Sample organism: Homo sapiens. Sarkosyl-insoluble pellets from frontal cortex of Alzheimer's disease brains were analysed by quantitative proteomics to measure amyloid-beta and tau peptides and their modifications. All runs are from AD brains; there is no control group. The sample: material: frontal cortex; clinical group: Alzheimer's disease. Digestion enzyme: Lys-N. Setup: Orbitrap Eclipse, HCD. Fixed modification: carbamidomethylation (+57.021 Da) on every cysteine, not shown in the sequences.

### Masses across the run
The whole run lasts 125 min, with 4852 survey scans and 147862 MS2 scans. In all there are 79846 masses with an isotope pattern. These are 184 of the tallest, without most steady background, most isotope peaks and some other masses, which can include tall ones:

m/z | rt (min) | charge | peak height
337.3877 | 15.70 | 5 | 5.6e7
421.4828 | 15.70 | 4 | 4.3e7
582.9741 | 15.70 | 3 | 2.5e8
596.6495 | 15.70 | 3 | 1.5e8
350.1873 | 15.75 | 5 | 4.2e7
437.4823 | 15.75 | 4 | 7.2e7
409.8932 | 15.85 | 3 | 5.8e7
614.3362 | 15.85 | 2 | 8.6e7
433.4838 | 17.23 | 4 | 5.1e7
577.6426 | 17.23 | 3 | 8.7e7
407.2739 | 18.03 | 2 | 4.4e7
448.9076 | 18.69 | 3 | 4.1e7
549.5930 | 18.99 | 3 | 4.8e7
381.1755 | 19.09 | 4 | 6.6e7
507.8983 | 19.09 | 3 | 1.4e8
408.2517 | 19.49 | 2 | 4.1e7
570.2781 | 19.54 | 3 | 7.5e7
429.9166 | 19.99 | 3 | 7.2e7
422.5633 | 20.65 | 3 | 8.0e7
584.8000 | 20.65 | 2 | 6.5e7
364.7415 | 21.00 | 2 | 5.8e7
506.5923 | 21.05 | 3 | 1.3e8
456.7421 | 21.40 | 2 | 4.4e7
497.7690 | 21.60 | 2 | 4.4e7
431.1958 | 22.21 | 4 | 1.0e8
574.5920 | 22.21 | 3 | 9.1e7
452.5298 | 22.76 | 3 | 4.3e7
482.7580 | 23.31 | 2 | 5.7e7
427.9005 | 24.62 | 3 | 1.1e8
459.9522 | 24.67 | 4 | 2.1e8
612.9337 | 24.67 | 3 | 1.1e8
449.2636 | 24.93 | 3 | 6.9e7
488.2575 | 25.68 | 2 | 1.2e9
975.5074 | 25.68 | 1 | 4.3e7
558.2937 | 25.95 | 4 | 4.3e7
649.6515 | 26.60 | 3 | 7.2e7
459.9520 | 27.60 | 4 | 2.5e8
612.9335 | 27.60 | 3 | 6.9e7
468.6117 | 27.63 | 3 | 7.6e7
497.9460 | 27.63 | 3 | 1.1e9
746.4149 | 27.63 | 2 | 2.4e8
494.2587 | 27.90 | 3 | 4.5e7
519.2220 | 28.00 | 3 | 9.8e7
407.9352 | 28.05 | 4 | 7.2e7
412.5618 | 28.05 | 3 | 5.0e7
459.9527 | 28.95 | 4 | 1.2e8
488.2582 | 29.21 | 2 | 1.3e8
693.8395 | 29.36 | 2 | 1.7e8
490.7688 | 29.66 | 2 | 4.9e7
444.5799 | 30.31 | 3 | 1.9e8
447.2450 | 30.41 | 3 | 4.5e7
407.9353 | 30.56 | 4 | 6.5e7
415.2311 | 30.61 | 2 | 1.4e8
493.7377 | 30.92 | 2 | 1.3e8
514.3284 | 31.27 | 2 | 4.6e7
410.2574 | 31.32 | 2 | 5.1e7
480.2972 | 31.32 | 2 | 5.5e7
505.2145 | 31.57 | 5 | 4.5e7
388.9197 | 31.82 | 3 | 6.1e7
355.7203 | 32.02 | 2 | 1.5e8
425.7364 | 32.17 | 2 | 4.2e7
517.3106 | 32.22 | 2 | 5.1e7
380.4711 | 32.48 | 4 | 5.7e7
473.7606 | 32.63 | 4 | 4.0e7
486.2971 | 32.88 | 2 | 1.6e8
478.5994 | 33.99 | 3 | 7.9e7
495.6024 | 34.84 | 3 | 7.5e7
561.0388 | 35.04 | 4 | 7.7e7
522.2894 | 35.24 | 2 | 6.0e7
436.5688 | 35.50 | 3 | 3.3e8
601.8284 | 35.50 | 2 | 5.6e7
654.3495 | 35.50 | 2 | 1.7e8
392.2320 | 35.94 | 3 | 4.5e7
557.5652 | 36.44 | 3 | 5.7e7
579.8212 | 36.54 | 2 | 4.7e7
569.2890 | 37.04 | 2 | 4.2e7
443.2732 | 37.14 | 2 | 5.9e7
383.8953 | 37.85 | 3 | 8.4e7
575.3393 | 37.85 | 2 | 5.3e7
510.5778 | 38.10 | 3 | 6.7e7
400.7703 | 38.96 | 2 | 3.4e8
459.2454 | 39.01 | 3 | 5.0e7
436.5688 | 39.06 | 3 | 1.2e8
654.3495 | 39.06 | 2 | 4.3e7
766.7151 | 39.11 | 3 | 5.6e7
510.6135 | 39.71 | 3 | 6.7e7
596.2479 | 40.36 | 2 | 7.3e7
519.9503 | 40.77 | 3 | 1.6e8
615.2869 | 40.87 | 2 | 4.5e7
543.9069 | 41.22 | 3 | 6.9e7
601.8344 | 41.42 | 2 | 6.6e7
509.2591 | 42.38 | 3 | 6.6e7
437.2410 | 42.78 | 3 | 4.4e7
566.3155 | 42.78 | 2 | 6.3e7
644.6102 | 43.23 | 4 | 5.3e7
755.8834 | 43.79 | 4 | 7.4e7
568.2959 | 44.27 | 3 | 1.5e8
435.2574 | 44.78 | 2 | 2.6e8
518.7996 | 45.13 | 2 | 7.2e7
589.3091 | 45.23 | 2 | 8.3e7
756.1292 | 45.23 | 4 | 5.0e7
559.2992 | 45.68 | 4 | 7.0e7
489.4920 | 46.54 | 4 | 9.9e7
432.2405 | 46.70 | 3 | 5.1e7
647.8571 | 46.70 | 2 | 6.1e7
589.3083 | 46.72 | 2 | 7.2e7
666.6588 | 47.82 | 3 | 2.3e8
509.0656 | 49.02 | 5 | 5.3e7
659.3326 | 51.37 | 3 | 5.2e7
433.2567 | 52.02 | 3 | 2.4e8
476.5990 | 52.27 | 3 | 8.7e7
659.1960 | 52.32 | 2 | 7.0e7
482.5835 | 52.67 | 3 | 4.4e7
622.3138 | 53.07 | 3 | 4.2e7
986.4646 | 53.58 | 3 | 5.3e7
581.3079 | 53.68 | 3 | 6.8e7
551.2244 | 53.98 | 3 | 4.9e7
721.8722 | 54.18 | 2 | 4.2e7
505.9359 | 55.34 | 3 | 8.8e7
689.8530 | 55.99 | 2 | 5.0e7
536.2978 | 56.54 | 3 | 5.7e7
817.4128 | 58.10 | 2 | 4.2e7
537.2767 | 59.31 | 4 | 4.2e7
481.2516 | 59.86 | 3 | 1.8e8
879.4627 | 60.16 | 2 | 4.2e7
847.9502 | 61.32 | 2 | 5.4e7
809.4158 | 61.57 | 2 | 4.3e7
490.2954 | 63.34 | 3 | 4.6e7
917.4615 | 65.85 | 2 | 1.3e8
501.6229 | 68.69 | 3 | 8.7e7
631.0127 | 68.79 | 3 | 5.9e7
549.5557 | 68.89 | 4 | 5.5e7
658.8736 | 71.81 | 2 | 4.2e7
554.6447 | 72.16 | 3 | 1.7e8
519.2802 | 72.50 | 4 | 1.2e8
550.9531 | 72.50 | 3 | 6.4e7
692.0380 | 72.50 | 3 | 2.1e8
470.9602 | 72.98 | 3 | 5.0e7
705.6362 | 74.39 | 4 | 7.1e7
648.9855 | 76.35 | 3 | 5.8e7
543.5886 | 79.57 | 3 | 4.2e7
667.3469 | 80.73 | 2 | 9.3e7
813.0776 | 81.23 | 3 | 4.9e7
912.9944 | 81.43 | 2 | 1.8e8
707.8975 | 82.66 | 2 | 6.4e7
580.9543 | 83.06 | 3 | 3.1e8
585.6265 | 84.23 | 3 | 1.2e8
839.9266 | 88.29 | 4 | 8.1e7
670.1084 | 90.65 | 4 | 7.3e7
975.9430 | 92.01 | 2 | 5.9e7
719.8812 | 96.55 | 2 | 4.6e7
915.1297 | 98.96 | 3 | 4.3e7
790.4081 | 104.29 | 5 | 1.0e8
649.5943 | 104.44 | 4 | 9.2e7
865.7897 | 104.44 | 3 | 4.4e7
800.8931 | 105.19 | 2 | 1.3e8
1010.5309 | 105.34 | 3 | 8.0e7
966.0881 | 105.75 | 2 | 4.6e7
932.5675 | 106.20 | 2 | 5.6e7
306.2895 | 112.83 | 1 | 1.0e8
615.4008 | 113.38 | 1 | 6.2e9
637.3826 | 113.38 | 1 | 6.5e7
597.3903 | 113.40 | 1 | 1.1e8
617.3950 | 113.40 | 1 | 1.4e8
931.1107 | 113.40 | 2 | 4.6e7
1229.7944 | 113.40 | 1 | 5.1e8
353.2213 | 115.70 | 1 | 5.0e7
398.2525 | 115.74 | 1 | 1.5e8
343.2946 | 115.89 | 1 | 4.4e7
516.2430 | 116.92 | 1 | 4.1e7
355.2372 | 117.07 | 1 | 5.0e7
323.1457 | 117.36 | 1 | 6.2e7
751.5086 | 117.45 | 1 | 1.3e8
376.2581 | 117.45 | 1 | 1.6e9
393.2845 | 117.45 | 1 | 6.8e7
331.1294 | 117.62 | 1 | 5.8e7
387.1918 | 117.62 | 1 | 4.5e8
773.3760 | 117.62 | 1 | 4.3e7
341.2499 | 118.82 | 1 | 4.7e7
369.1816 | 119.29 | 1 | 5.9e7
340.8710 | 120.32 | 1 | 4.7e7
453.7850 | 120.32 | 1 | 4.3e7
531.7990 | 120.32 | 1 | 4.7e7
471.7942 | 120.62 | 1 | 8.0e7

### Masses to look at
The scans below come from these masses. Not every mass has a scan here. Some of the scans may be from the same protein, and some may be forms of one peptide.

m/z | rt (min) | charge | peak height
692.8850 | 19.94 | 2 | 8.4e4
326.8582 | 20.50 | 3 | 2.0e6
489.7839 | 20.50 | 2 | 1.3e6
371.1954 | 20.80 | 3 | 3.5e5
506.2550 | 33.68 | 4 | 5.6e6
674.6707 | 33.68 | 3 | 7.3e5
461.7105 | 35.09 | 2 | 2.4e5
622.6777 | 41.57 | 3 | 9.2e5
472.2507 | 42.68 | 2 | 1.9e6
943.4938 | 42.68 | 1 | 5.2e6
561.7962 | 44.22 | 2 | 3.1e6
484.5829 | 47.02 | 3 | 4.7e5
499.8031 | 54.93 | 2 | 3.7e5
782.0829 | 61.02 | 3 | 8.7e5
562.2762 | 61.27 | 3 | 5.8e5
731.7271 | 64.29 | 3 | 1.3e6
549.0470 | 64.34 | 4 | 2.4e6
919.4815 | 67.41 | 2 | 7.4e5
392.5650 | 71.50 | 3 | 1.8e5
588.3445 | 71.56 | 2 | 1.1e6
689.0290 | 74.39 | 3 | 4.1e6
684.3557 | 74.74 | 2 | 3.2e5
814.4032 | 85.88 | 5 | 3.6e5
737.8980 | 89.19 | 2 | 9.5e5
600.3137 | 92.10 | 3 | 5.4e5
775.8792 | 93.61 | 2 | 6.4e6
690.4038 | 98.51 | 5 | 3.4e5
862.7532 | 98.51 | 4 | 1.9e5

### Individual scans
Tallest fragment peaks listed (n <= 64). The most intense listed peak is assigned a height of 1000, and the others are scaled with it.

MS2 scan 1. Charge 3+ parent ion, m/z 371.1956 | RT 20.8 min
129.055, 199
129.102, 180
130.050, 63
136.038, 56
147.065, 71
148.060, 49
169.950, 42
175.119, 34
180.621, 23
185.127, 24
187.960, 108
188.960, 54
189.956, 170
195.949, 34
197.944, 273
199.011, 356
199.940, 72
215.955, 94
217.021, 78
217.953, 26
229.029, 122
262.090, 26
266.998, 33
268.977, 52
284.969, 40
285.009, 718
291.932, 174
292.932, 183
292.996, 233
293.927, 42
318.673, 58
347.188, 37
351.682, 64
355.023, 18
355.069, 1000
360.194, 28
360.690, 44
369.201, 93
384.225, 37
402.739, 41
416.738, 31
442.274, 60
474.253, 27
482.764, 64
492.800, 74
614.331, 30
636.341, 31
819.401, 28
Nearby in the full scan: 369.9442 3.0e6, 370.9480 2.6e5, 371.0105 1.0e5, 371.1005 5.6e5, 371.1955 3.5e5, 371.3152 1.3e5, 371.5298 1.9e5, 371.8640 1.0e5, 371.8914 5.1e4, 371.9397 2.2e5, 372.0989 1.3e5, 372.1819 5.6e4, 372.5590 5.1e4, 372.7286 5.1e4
Peak labels: {"130.050": "y1-H2O", "148.060": "y1", "318.673": "b5²⁺", "360.194": "b6-H2O²⁺", "360.690": "b6-NH3²⁺", "369.201": "b6²⁺", "416.738": "b7-H2O²⁺", "474.253": "b8-NH3²⁺", "482.764": "b8²⁺", "636.341": "b5"}
Candidates:
1. KQIEHTLNE: likely, 75%

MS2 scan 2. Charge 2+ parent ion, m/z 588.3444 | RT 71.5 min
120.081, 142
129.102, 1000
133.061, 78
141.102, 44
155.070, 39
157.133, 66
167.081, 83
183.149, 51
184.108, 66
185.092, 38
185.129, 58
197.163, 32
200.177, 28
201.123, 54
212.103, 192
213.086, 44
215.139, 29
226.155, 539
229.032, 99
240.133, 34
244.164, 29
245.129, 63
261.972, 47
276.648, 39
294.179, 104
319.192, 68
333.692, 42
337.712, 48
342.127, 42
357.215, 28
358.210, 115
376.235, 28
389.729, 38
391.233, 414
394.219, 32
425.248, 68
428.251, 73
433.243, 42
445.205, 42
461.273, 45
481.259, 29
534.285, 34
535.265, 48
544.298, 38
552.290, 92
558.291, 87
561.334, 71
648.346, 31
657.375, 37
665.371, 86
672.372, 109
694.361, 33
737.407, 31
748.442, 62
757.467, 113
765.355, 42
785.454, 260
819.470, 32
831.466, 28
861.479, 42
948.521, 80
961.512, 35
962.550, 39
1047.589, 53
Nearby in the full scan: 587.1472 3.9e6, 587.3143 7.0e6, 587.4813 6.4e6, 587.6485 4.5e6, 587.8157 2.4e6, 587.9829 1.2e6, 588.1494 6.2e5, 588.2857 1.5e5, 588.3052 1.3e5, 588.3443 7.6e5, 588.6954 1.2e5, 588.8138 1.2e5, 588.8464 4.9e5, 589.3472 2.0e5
Peak labels: {"120.081": "immonium F", "200.177": "a2", "294.179": "y2", "357.215": "b3", "358.210": "int PFI", "391.233": "y3", "428.251": "b4", "433.243": "b8-NH3²⁺", "445.205": "int EAPF", "672.372": "b6", "748.442": "y6", "785.454": "b7", "819.470": "y7", "948.521": "y8", "1047.589": "y9"}
Candidates:
1. KVEAPFIPKF: confident, 99%

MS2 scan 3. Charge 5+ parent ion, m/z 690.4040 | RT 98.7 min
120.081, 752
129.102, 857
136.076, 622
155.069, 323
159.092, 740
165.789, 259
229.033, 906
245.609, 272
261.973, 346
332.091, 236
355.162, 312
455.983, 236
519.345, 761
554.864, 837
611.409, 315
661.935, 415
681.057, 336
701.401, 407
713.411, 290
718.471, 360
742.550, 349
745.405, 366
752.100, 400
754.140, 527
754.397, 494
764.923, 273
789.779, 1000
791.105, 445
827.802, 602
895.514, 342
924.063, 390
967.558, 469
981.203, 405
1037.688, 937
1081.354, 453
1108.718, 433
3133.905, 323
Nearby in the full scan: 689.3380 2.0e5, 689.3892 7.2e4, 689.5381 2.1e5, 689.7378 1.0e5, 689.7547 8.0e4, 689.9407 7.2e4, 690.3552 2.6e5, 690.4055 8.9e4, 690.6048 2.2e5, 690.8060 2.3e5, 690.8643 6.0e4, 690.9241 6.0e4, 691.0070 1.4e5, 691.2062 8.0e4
Peak labels: {"129.102": "b2²⁺", "136.076": "immonium Y", "355.162": "int PEQ", "519.345": "y9²⁺", "554.864": "y10²⁺", "611.409": "y11²⁺", "661.935": "y12²⁺", "718.471": "y13²⁺", "924.063": "y17²⁺", "1037.688": "y9", "1108.718": "y10"}
Candidates:
1. KKPEIAQVIASYTATGPEQLTLAPGQLILIRK: possible, 60%

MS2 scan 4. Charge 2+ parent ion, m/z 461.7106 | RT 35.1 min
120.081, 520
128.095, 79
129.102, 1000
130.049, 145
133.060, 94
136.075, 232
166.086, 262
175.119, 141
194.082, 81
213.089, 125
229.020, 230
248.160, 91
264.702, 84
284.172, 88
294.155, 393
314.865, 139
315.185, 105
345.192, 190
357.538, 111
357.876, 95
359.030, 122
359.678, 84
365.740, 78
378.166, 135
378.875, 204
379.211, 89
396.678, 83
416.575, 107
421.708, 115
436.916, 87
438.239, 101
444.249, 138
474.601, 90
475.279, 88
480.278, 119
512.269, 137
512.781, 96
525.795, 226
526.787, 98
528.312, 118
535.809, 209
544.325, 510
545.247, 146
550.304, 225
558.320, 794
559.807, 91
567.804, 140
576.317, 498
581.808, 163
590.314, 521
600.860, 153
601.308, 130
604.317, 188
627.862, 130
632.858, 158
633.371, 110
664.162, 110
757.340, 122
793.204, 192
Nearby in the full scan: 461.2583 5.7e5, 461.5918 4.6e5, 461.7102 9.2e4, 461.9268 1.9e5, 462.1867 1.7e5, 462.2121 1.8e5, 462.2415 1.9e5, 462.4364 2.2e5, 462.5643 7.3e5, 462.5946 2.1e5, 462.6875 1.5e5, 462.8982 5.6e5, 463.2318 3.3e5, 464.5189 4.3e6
Peak labels: -
Candidates: no peptide assigned

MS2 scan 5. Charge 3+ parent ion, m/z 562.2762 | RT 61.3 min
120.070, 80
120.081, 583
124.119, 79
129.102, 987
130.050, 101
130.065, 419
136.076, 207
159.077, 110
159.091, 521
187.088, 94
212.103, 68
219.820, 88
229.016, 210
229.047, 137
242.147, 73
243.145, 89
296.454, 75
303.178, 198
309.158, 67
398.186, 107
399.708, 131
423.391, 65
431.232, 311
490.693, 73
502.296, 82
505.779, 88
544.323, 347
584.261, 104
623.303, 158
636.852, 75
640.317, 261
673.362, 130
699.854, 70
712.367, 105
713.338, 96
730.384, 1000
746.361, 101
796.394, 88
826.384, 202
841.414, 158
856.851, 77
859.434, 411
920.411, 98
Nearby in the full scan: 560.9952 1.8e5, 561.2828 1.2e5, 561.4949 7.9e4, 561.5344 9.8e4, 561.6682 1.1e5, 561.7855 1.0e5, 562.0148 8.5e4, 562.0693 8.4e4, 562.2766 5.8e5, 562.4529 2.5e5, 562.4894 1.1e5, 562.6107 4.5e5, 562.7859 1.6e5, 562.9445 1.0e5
Peak labels: {"159.091": "immonium W", "212.103": "int NP", "243.145": "b2", "303.178": "y3", "431.232": "y4", "544.323": "y5", "584.261": "int PGGWW", "623.303": "b6-NH3", "640.317": "b6", "673.362": "y6", "712.367": "y7-H2O", "713.338": "y13-NH3²⁺", "730.384": "y7", "796.394": "b14-H2O²⁺", "826.384": "b7", "841.414": "y8-H2O", "859.434": "y8"}
Candidates:
1. KNPGGWWEGELQARG: confident, 99%

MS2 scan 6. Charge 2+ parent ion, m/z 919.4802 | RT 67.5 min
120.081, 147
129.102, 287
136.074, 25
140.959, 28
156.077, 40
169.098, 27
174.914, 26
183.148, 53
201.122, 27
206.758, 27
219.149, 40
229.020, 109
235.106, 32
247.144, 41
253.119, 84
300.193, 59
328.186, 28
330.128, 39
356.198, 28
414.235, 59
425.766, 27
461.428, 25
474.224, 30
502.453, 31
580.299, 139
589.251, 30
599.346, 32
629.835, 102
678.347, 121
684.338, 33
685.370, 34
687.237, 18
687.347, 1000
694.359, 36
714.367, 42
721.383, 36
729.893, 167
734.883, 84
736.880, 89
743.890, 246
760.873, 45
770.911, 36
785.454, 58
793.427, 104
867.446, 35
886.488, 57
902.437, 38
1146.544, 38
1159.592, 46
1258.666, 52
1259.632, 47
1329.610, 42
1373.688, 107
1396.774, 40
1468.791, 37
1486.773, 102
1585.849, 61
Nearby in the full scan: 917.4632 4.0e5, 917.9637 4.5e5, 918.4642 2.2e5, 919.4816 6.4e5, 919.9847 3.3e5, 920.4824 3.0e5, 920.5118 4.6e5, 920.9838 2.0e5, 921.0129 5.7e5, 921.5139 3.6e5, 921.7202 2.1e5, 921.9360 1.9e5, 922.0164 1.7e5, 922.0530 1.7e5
Peak labels: {"120.081": "immonium F", "201.122": "int VT", "219.149": "int VF-CO", "235.106": "y2-H2O", "247.144": "int VF", "253.119": "y2", "328.186": "int VDI", "330.128": "int DVD", "414.235": "b4", "580.299": "y5", "599.346": "b6", "629.835": "b13²⁺", "678.347": "b14-H2O²⁺", "687.347": "b14²⁺", "734.883": "b15-H2O²⁺", "743.890": "b15²⁺", "785.454": "b8", "793.427": "b16²⁺", "886.488": "b9", "1159.592": "b12", "1258.666": "b13", "1373.688": "b14", "1486.773": "b15", "1585.849": "b16"}
Candidates:
1. KVADGKSVTGTDVDIVFS: confident, 99%

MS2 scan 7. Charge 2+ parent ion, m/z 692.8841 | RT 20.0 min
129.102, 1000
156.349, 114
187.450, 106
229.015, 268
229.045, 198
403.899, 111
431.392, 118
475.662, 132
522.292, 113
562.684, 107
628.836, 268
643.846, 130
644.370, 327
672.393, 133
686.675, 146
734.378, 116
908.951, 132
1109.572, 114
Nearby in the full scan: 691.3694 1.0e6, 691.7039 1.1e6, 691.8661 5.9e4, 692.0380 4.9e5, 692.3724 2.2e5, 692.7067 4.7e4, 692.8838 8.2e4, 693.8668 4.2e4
Peak labels: -
Candidates: unknown

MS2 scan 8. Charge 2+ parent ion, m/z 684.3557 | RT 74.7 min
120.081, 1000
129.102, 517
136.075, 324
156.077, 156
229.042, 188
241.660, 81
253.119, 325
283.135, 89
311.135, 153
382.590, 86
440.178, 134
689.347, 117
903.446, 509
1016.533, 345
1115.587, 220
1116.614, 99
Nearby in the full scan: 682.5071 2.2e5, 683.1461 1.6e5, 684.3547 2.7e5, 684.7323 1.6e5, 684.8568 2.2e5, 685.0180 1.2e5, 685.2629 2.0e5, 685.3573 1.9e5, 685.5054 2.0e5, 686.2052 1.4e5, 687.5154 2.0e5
Against scan 6, the neutral mass is about 470.25 Da lighter. The peaks in common include scan 6's y2. Shifted by that mass: scan 6's b12 to 689.347 (b7 here), b14 to 903.446 (b9 here), b15 to 1016.533 (b10 here), b16 to 1115.587 (b11 here).
Peak labels: {"120.081": "immonium F", "253.119": "y2", "689.347": "b7", "903.446": "b9", "1016.533": "b10", "1115.587": "b11"}
Candidates:
1. KSVTGTDVDIVFS: probable, 90%

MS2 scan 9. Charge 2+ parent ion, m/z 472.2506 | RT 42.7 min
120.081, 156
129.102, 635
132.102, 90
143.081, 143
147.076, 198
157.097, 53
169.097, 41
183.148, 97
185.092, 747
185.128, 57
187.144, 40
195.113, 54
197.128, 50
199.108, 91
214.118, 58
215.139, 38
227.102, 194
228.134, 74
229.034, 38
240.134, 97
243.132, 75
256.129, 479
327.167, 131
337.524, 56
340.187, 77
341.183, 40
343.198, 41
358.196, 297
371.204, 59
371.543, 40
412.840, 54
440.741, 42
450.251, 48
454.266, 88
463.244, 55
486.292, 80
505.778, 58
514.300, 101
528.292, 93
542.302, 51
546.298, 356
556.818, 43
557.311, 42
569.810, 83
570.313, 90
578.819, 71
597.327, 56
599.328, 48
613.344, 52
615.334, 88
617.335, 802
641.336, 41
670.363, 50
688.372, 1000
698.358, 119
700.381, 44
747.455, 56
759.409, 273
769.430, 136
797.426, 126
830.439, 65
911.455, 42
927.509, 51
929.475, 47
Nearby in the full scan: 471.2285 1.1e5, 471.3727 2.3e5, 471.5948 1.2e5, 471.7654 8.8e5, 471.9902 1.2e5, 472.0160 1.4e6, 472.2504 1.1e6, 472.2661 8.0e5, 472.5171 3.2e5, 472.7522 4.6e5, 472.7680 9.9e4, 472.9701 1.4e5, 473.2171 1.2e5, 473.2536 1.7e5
Peak labels: {"143.081": "int AA", "147.076": "y2", "157.097": "a2", "185.092": "b2", "214.118": "int AAA", "228.134": "a3", "256.129": "b3", "327.167": "b4", "371.204": "y9-H2O²⁺", "463.244": "precursor-H2O²⁺", "528.292": "y6-H2O", "546.298": "y6", "599.328": "y7-H2O", "613.344": "a7", "617.335": "y7", "641.336": "b7", "670.363": "y8-H2O", "688.372": "y8", "698.358": "b8", "759.409": "y9", "769.430": "a9", "797.426": "b9", "830.439": "y10"}
Candidates:
1. [Acetyl]-AAAAASRGVGA: confident, 99%
Probably co-isolated: KVDKEGRELTLEKPEL/4 at m/z 471.77, with y1 132.102, b3 343.198, y3 358.196, y4 486.292, y5 615.334

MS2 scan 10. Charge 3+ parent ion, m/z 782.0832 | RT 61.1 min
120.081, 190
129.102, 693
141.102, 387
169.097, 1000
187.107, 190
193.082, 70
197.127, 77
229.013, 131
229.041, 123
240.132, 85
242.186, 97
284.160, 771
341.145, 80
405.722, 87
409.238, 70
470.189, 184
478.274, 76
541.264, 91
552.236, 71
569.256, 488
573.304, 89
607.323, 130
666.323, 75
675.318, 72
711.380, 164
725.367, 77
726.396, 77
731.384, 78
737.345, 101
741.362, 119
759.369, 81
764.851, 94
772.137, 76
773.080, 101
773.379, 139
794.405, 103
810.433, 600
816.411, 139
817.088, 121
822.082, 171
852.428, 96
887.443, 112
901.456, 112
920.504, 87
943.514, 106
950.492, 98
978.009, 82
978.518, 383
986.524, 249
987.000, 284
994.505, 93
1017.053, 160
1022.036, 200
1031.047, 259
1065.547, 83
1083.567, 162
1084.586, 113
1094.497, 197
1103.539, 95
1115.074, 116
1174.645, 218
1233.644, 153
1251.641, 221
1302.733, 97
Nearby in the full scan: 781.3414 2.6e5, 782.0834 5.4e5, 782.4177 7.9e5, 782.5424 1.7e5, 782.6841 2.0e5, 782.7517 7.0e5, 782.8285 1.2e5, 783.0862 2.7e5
Peak labels: {"169.097": "y2-H2O", "187.107": "y2", "240.132": "int APA", "242.186": "b2", "284.160": "y3", "341.145": "int PEN", "405.722": "b7²⁺", "470.189": "int PENE", "569.256": "int PENEV", "810.433": "b7", "978.518": "b9", "986.524": "b19-H2O²⁺", "987.000": "b19-NH3²⁺", "994.505": "y20-H2O²⁺", "1022.036": "b20-H2O²⁺", "1031.047": "b20²⁺", "1115.074": "b22²⁺", "1174.645": "b11", "1251.641": "y13-H2O", "1302.733": "b12"}
Candidates:
1. KIPENEVPAPVKPVTDSTSAPAP: probable, 90%

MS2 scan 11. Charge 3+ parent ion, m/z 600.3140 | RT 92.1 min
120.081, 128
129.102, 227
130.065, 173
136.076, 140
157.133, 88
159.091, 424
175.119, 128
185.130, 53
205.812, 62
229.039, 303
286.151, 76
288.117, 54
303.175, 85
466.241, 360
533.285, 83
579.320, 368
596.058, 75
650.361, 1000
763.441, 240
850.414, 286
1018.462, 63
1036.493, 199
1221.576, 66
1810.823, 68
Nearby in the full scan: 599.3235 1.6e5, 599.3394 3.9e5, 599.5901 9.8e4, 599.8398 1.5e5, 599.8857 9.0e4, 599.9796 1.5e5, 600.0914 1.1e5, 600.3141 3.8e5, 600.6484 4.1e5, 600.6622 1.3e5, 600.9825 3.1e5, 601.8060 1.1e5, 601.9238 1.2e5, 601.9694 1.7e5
Peak labels: {"120.081": "immonium F", "136.076": "immonium Y", "157.133": "int IA-CO", "159.091": "immonium W", "175.119": "y1", "185.130": "int IA", "286.151": "y2-NH3", "303.175": "y2", "466.241": "y3", "533.285": "b4", "579.320": "y4", "650.361": "y5", "763.441": "y6", "850.414": "b7", "1018.462": "b8-H2O", "1036.493": "b8"}
Candidates:
1. KWFATTDWIAIYQR: confident, 99%

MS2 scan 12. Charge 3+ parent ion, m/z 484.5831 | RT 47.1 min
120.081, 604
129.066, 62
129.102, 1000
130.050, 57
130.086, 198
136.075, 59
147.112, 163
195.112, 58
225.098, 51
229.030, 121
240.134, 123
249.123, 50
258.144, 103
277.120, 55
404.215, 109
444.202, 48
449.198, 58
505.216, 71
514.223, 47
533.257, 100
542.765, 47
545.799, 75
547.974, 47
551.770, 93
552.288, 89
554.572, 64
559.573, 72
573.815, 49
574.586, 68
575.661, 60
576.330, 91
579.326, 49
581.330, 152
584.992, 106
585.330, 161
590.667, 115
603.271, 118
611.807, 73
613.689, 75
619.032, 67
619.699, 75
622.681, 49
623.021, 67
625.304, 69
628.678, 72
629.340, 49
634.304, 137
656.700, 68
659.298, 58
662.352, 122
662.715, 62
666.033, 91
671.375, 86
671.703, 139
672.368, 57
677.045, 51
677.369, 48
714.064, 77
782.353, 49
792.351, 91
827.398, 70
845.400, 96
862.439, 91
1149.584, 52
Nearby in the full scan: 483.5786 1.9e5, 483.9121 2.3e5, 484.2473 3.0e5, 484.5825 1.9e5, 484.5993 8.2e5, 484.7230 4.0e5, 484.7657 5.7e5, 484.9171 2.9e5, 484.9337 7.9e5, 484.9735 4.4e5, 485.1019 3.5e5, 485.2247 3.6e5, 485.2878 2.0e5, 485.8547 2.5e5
Peak labels: {"120.081": "immonium F", "542.765": "b10-H2O²⁺", "551.770": "b10²⁺", "625.304": "b11²⁺", "659.298": "b6", "827.398": "b8-H2O", "845.400": "b8"}
Candidates:
1. KGSEQESVKEFLA: likely, 80%

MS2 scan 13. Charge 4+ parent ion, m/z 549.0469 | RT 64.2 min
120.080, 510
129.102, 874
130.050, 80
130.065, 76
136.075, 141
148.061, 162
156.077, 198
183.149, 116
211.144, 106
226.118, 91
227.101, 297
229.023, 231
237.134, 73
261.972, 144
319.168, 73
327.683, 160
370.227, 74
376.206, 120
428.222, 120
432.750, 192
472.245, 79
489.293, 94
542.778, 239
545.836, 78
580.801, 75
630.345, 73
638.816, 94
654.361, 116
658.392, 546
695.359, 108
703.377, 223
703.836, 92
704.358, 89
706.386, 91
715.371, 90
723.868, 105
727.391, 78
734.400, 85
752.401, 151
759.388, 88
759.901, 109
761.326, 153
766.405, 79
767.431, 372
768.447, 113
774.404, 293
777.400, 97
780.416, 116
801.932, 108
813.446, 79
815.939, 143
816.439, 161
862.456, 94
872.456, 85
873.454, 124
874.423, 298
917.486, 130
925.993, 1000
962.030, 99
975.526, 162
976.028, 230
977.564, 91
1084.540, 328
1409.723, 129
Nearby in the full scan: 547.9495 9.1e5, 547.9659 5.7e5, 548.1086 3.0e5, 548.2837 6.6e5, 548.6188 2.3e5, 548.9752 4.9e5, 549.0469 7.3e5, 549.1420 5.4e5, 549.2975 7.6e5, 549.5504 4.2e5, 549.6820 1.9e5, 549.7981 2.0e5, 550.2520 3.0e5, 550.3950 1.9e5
Peak labels: {"129.102": "b2²⁺", "226.118": "y2-H2O", "227.101": "y2-NH3", "319.168": "b6-NH3²⁺", "327.683": "b6²⁺", "432.750": "b8²⁺", "489.293": "b9²⁺", "545.836": "b10²⁺", "654.361": "b6", "767.431": "b7", "816.439": "b14-NH3²⁺", "917.486": "b16-NH3²⁺", "925.993": "b16²⁺", "975.526": "b17²⁺", "976.028": "b17²⁺ M+1", "977.564": "b9", "1409.723": "y12-NH3"}
Candidates:
1. KKANPDLPILIRECSDVQP: probable, 90%

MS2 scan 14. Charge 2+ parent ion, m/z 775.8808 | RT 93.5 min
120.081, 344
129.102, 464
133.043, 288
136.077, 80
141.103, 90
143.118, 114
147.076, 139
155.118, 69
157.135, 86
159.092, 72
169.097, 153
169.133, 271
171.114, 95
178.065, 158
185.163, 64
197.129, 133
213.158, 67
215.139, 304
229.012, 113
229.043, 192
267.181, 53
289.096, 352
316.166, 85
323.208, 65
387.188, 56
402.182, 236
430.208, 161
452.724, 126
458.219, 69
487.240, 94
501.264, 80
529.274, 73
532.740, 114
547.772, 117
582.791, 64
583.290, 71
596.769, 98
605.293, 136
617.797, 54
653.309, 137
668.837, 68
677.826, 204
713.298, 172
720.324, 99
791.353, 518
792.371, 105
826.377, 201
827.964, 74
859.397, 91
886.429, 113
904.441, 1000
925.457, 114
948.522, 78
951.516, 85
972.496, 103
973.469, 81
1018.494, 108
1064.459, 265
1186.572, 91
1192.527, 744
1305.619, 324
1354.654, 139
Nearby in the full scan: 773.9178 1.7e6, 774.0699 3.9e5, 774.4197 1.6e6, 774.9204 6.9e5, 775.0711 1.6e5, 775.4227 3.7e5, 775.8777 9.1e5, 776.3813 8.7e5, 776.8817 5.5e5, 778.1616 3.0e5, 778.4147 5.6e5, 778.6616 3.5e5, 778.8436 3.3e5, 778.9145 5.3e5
Peak labels: {"120.081": "immonium F", "133.043": "immonium C(cam)", "143.118": "int VA-CO", "147.076": "y2", "171.114": "int VA", "185.163": "int LV-CO", "213.158": "int LV", "289.096": "int CQ", "387.188": "b3", "402.182": "int ICQ", "452.724": "b8²⁺", "458.219": "b4", "532.740": "b9²⁺", "596.769": "b10²⁺", "605.293": "b5", "653.309": "b11²⁺", "720.324": "b6", "791.353": "b7", "886.429": "b8-H2O", "904.441": "b8", "1064.459": "b9", "1192.527": "b10", "1305.619": "b11"}
Candidates:
1. KEEAFDAICQLVAG: confident, 99%

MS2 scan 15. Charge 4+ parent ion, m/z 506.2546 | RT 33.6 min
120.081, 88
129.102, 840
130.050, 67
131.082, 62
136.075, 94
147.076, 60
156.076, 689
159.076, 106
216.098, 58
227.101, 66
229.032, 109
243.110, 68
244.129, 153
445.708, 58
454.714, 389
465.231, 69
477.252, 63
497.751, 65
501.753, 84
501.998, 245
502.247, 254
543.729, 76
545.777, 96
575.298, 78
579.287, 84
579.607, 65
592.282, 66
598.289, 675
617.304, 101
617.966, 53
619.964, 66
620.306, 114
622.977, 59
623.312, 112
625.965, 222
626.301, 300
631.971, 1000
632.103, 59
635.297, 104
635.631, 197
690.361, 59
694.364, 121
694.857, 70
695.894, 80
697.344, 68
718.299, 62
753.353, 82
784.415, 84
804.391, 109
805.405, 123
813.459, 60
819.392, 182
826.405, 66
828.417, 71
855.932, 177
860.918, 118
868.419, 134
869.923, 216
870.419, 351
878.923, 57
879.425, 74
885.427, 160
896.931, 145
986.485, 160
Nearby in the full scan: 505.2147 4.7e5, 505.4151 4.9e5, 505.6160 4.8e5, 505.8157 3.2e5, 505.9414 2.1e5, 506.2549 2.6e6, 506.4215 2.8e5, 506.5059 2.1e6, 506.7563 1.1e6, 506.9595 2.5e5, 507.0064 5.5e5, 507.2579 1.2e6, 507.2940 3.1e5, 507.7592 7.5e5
Peak labels: {"136.075": "immonium Y", "156.076": "y1", "216.098": "int TGG", "243.110": "y2", "445.708": "y8-H2O²⁺", "454.714": "y8²⁺", "465.231": "y12³⁺", "501.753": "precursor-H2O⁴⁺", "501.998": "precursor-NH3⁴⁺", "502.247": "precursor-NH3⁴⁺ M+1", "579.287": "y16³⁺", "598.289": "y17³⁺", "622.977": "b18³⁺", "623.312": "b18³⁺ M+1", "631.971": "y18³⁺", "697.344": "y12²⁺", "804.391": "y14²⁺", "868.419": "y16²⁺", "896.931": "y17²⁺"}
Candidates:
1. KTGGAVDRLTDTSRYTGSH: probable, 90%

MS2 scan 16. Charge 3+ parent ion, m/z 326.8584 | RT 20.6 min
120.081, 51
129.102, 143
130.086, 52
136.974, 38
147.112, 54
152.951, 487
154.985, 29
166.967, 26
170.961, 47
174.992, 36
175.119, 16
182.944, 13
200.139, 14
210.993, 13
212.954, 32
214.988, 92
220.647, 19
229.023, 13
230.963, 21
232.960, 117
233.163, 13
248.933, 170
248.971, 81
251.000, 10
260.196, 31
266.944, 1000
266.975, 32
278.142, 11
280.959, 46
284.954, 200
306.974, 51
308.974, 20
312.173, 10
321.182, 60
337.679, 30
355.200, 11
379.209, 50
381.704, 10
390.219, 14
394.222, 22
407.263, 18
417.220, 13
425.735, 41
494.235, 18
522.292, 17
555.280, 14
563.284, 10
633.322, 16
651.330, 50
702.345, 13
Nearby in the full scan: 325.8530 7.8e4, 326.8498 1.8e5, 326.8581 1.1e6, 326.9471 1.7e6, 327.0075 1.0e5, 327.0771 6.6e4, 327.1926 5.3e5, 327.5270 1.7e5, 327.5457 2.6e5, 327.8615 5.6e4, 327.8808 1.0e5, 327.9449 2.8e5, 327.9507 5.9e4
Peak labels: {"120.081": "immonium F", "129.102": "y1-H2O", "130.086": "y1-NH3", "147.112": "y1", "200.139": "b2", "260.196": "y2", "278.142": "b5-NH3²⁺", "321.182": "precursor-NH3³⁺", "381.704": "y6-NH3²⁺", "390.219": "y6²⁺", "407.263": "y3", "417.220": "y7-NH3²⁺", "425.735": "y7²⁺", "522.292": "y4", "555.280": "b5-NH3", "633.322": "y5-H2O", "651.330": "y5", "702.345": "b6-NH3"}
Candidates:
1. KAKEDFLK: probable, 90%

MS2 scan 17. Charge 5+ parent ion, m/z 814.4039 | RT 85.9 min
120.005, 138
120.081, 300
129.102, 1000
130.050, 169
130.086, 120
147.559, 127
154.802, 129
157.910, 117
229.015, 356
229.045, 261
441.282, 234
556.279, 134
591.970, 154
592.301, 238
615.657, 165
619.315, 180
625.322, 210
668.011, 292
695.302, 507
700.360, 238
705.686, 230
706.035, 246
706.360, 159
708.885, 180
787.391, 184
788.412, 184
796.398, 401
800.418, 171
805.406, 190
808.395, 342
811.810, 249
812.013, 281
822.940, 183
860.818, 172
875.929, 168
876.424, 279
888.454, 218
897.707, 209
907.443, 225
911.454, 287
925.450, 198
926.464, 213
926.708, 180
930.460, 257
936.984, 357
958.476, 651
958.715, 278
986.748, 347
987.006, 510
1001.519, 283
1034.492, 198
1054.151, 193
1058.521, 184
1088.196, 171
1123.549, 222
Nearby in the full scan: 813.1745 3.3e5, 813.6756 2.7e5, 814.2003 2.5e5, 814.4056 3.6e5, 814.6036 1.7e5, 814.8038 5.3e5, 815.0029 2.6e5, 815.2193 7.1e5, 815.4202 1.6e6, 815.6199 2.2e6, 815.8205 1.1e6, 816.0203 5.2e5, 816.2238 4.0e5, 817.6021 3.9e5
Peak labels: {"120.081": "immonium F", "441.282": "b5", "591.970": "b16³⁺", "592.301": "b16³⁺ M+1", "695.302": "y6", "705.686": "b19³⁺", "808.395": "y7", "822.940": "b15²⁺", "875.929": "y15²⁺", "876.424": "y15²⁺ M+1", "907.443": "y8", "911.454": "y16²⁺", "936.984": "b17²⁺", "1123.549": "b20²⁺"}
Candidates:
1. KAAAVPVEFQEHHLSEVQNMASEEKLEQVLSSMKEN via the M+1 peak: probable, 85%

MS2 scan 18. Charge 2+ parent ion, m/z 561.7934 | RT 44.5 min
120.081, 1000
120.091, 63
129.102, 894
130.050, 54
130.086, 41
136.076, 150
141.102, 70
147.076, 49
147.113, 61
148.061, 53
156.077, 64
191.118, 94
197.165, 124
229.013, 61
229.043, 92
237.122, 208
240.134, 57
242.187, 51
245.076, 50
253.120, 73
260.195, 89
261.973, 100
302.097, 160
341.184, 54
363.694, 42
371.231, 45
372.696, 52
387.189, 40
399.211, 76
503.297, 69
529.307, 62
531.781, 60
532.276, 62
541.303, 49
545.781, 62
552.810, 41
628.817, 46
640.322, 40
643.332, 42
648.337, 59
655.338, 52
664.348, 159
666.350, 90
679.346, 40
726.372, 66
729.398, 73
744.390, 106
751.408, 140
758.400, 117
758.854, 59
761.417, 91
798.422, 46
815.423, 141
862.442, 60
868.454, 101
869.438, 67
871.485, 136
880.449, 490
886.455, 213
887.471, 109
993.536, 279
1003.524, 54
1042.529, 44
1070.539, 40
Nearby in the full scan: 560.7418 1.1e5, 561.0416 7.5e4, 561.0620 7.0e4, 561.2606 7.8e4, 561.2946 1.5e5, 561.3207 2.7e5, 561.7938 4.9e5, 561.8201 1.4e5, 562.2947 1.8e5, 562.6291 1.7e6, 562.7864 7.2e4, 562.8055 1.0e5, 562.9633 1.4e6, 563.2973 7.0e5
Peak labels: {"120.081": "immonium F", "237.122": "y2", "240.134": "b2-H2O", "363.694": "b7-H2O²⁺", "371.231": "b3", "372.696": "b7²⁺", "399.211": "b8-H2O²⁺", "529.307": "b5", "643.332": "b6", "726.372": "b7-H2O", "744.390": "b7", "815.423": "b8", "868.454": "b9-H2O", "869.438": "b9-NH3", "886.455": "b9"}
Candidates:
1. KELSANTAAFA: confident, 99%

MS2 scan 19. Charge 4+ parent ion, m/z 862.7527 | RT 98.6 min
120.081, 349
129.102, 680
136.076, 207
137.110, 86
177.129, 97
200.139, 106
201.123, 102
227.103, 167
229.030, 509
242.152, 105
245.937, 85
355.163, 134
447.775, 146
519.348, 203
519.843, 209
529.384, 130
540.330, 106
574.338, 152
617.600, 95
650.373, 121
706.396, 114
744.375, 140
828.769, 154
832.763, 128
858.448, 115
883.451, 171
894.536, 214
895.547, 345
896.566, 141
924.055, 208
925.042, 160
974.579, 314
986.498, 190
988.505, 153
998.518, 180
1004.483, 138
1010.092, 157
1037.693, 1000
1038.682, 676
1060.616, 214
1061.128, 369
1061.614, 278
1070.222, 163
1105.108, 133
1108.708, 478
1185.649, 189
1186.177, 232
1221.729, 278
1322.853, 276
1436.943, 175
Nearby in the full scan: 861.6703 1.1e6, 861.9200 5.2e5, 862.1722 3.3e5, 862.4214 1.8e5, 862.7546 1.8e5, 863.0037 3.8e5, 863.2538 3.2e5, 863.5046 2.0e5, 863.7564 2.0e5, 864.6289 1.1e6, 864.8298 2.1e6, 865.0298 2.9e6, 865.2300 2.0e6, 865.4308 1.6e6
Peak labels: {"129.102": "b2²⁺", "136.076": "immonium Y", "177.129": "y4³⁺", "200.139": "y3-NH3²⁺", "227.103": "int PE", "242.152": "b4²⁺", "355.163": "int PEQ", "447.775": "b8²⁺", "519.348": "y9²⁺", "529.384": "y4", "574.338": "b11-H2O²⁺", "706.396": "b13-H2O²⁺", "894.536": "b8", "895.547": "y16²⁺", "924.055": "y17²⁺", "974.579": "y18²⁺", "998.518": "b19-NH3²⁺", "1010.092": "y19²⁺", "1037.693": "y9", "1060.616": "y20²⁺", "1105.108": "b21-H2O²⁺", "1108.708": "y10", "1322.853": "y12"}
Candidates:
1. KKPEIAQVIASYTATGPEQLTLAPGQLILIRK: probable, 90%

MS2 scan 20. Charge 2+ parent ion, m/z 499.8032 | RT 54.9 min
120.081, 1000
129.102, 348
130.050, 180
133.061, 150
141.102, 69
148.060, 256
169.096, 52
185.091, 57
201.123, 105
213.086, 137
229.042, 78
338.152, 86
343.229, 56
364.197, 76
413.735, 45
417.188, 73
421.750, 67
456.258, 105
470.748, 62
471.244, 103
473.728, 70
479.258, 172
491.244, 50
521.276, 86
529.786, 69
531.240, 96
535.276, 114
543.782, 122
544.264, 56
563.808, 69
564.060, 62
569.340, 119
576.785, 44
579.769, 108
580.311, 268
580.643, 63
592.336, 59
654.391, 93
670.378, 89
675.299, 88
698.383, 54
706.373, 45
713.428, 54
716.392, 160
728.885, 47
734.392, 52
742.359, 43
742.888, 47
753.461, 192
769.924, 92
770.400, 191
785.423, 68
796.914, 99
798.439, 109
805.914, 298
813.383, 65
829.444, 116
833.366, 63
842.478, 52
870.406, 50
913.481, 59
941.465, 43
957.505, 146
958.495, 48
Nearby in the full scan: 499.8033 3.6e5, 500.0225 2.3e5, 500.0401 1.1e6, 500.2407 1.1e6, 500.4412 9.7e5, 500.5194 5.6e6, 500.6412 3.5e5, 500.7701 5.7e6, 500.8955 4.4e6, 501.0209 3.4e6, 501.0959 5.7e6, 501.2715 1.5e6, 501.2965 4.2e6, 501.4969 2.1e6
Peak labels: {"133.061": "y1", "169.096": "b2-NH3", "654.391": "b6", "753.461": "b7"}
Candidates:
1. KGQIINVLN: probable, 90%

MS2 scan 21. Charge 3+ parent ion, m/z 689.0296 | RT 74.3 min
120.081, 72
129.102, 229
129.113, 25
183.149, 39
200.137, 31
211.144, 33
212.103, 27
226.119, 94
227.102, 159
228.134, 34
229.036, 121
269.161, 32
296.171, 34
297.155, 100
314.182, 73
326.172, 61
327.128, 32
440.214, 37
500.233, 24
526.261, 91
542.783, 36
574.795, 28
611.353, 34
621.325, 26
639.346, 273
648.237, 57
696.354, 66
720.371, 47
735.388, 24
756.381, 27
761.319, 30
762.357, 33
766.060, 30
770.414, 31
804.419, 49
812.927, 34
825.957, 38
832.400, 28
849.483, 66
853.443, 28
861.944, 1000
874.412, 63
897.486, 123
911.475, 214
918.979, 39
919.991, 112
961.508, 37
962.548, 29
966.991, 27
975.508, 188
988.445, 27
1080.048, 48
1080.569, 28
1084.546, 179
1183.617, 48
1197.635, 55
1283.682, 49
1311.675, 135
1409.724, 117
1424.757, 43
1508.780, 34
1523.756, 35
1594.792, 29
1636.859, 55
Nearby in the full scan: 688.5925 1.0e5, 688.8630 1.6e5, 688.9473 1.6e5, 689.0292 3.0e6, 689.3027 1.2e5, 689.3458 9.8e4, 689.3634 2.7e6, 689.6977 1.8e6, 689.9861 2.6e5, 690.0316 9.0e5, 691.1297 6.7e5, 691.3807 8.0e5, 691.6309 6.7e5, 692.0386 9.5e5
Relative to scan 13, the neutral mass is about 128.09 Da lighter. Moved by the same mass, divided by the ion's charge: that scan's b6 to 526.261 (b5 here), b7 to 639.346 (b6 here), b9 to 849.483 (b8 here), b16²⁺ to 861.944 (b15²⁺ here), b17²⁺ to 911.475 (b16²⁺ here).
Peak labels: {"129.113": "immonium R", "183.149": "int LP-CO", "200.137": "b2", "211.144": "int LP", "212.103": "int NP", "226.119": "y2-H2O", "227.102": "y2-NH3", "228.134": "int VQ", "296.171": "b3-H2O", "297.155": "b3-NH3", "314.182": "b3", "326.172": "y3-NH3", "327.128": "int NPD", "440.214": "y4-H2O", "526.261": "b5", "611.353": "a6", "639.346": "b6", "770.414": "y13²⁺", "849.483": "b8", "861.944": "b15²⁺", "911.475": "b16²⁺", "966.991": "b17-NH3²⁺", "975.508": "b17²⁺", "1311.675": "y11-H2O"}
Candidates:
1. KANPDLPILIRECSDVQP: confident, 99%

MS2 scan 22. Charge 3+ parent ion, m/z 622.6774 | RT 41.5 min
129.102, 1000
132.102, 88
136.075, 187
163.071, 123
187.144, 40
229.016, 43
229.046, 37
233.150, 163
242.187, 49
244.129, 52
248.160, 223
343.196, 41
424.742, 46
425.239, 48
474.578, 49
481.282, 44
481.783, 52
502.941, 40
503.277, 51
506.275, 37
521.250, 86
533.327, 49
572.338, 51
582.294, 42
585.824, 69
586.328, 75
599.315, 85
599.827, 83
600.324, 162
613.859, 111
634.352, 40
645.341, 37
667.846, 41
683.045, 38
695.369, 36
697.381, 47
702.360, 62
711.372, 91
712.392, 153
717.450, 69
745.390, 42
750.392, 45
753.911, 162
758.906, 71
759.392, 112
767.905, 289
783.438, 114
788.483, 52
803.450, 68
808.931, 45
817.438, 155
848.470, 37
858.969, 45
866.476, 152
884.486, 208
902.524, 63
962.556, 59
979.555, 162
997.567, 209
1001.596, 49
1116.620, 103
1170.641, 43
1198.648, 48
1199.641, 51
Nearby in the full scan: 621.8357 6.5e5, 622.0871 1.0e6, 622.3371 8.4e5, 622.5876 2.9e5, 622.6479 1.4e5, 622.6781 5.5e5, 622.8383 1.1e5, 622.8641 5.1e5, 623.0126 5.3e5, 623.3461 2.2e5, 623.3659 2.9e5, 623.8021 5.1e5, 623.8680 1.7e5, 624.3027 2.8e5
Peak labels: {"132.102": "y1", "233.150": "y2", "667.846": "b11²⁺", "702.360": "b12-H2O²⁺", "711.372": "b12²⁺", "758.906": "b13-H2O²⁺", "759.392": "b13-NH3²⁺", "767.905": "b13²⁺", "803.450": "y7", "808.931": "b14-NH3²⁺", "817.438": "b14²⁺", "858.969": "b15-H2O²⁺"}
Candidates:
1. KQVQQNSLHRDSLVTL: probable, 90%

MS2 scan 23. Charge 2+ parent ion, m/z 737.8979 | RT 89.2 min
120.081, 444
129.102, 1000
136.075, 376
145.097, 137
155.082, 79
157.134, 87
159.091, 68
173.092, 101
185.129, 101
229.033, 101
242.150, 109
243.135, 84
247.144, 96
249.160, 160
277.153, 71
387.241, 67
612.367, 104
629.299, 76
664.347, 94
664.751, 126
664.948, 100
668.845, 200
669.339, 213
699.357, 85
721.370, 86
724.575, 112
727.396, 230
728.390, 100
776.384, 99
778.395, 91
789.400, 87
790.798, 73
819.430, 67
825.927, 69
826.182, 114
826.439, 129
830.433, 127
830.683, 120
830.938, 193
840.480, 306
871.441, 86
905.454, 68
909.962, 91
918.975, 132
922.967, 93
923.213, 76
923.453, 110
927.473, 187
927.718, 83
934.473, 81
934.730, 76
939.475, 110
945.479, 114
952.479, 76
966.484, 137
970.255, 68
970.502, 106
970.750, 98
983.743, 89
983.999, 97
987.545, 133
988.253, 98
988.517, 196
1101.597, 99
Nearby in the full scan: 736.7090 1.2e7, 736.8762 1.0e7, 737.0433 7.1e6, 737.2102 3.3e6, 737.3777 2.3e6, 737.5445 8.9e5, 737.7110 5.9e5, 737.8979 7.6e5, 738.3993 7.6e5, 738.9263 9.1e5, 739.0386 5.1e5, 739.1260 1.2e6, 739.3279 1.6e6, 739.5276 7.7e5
Peak labels: {"120.081": "immonium F", "242.150": "y2-H2O", "243.135": "y2-NH3", "612.367": "b5", "727.396": "b6", "840.480": "b7", "987.545": "b8", "1101.597": "b9"}
Candidates:
1. KLQEIDIFNNQL: probable, 90%

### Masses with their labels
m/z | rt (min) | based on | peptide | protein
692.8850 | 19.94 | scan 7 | unassigned | -
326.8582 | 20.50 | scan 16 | KAKEDFLK | PRKACA (or a close relative)
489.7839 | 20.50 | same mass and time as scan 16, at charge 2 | KAKEDFLK | PRKACA (or a close relative)
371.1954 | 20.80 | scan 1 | KQIEHTLNE (uncertain) | PRKACA (or a close relative), if the peptide is right
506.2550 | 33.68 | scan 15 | KTGGAVDRLTDTSRYTGSH | TPPP3
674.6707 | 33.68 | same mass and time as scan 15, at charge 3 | KTGGAVDRLTDTSRYTGSH | TPPP3
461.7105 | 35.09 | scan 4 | unassigned | -
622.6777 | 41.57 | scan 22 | KQVQQNSLHRDSLVTL | ITSN1
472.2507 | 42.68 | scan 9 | [Acetyl]-AAAAASRGVGA | NDUFA2
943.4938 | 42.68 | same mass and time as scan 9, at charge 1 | [Acetyl]-AAAAASRGVGA | NDUFA2
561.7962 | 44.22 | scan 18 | KELSANTAAFA | SNX2
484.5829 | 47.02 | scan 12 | KGSEQESVKEFLA (uncertain) | PRKACA, if the peptide is right
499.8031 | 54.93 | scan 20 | KGQIINVLN | ITSN1
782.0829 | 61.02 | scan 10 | KIPENEVPAPVKPVTDSTSAPAP | ITSN1
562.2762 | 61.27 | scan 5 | KNPGGWWEGELQARG | ITSN1
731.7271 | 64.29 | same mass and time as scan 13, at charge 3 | KKANPDLPILIRECSDVQP | NDUFA2
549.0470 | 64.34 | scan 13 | KKANPDLPILIRECSDVQP | NDUFA2
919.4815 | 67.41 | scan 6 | KVADGKSVTGTDVDIVFS | TPPP3
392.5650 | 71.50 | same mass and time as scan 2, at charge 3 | KVEAPFIPKF | PRKACA (or a close relative)
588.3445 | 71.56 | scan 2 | KVEAPFIPKF | PRKACA (or a close relative)
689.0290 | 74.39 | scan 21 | KANPDLPILIRECSDVQP | NDUFA2
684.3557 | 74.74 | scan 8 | KSVTGTDVDIVFS | TPPP3
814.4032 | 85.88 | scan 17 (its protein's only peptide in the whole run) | KAAAVPVEFQEHHLSEVQNMASEEKLEQVLSSMKEN via the M+1 peak | IDH3B (rests on one peptide)
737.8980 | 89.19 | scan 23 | KLQEIDIFNNQL | ITSN1
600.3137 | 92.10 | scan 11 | KWFATTDWIAIYQR | PRKACA (or a close relative)
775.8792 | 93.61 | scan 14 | KEEAFDAICQLVAG | TPPP3
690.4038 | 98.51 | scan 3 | KKPEIAQVIASYTATGPEQLTLAPGQLILIRK (uncertain) | ITSN1, if the peptide is right
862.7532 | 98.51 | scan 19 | KKPEIAQVIASYTATGPEQLTLAPGQLILIRK | ITSN1

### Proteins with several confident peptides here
- Scans 2, 11 and 16: 3 peptides of cAMP-dependent protein kinase catalytic subunit alpha (PRKACA, P17612). These scans cover residues 22-29 and 296-319 of its 351 residues. Each could also come from a close relative. Scans 1 and 12 may belong here too.
- Scans 5, 10, 19, 20, 22 and 23: 6 peptides of Intersectin-1 (ITSN1, Q15811). These scans cover residues 553-568, 596-607, 803-825, 1074-1120 and 1178-1186 of its 1721 residues. Scan 3 may belong here too.
- Scans 6, 8, 14 and 15: 4 peptides of Tubulin polymerization-promoting protein family member 3 (TPPP3, Q9BW30). These scans cover residues 43-60, 92-105 and 117-135 of its 176 residues.
- Scans 9, 13 and 21: 3 peptides of NADH dehydrogenase [ubiquinone] 1 alpha subcomplex subunit 2 (NDUFA2, O43678). These scans cover residues 2-12 and 45-63 of its 99 residues.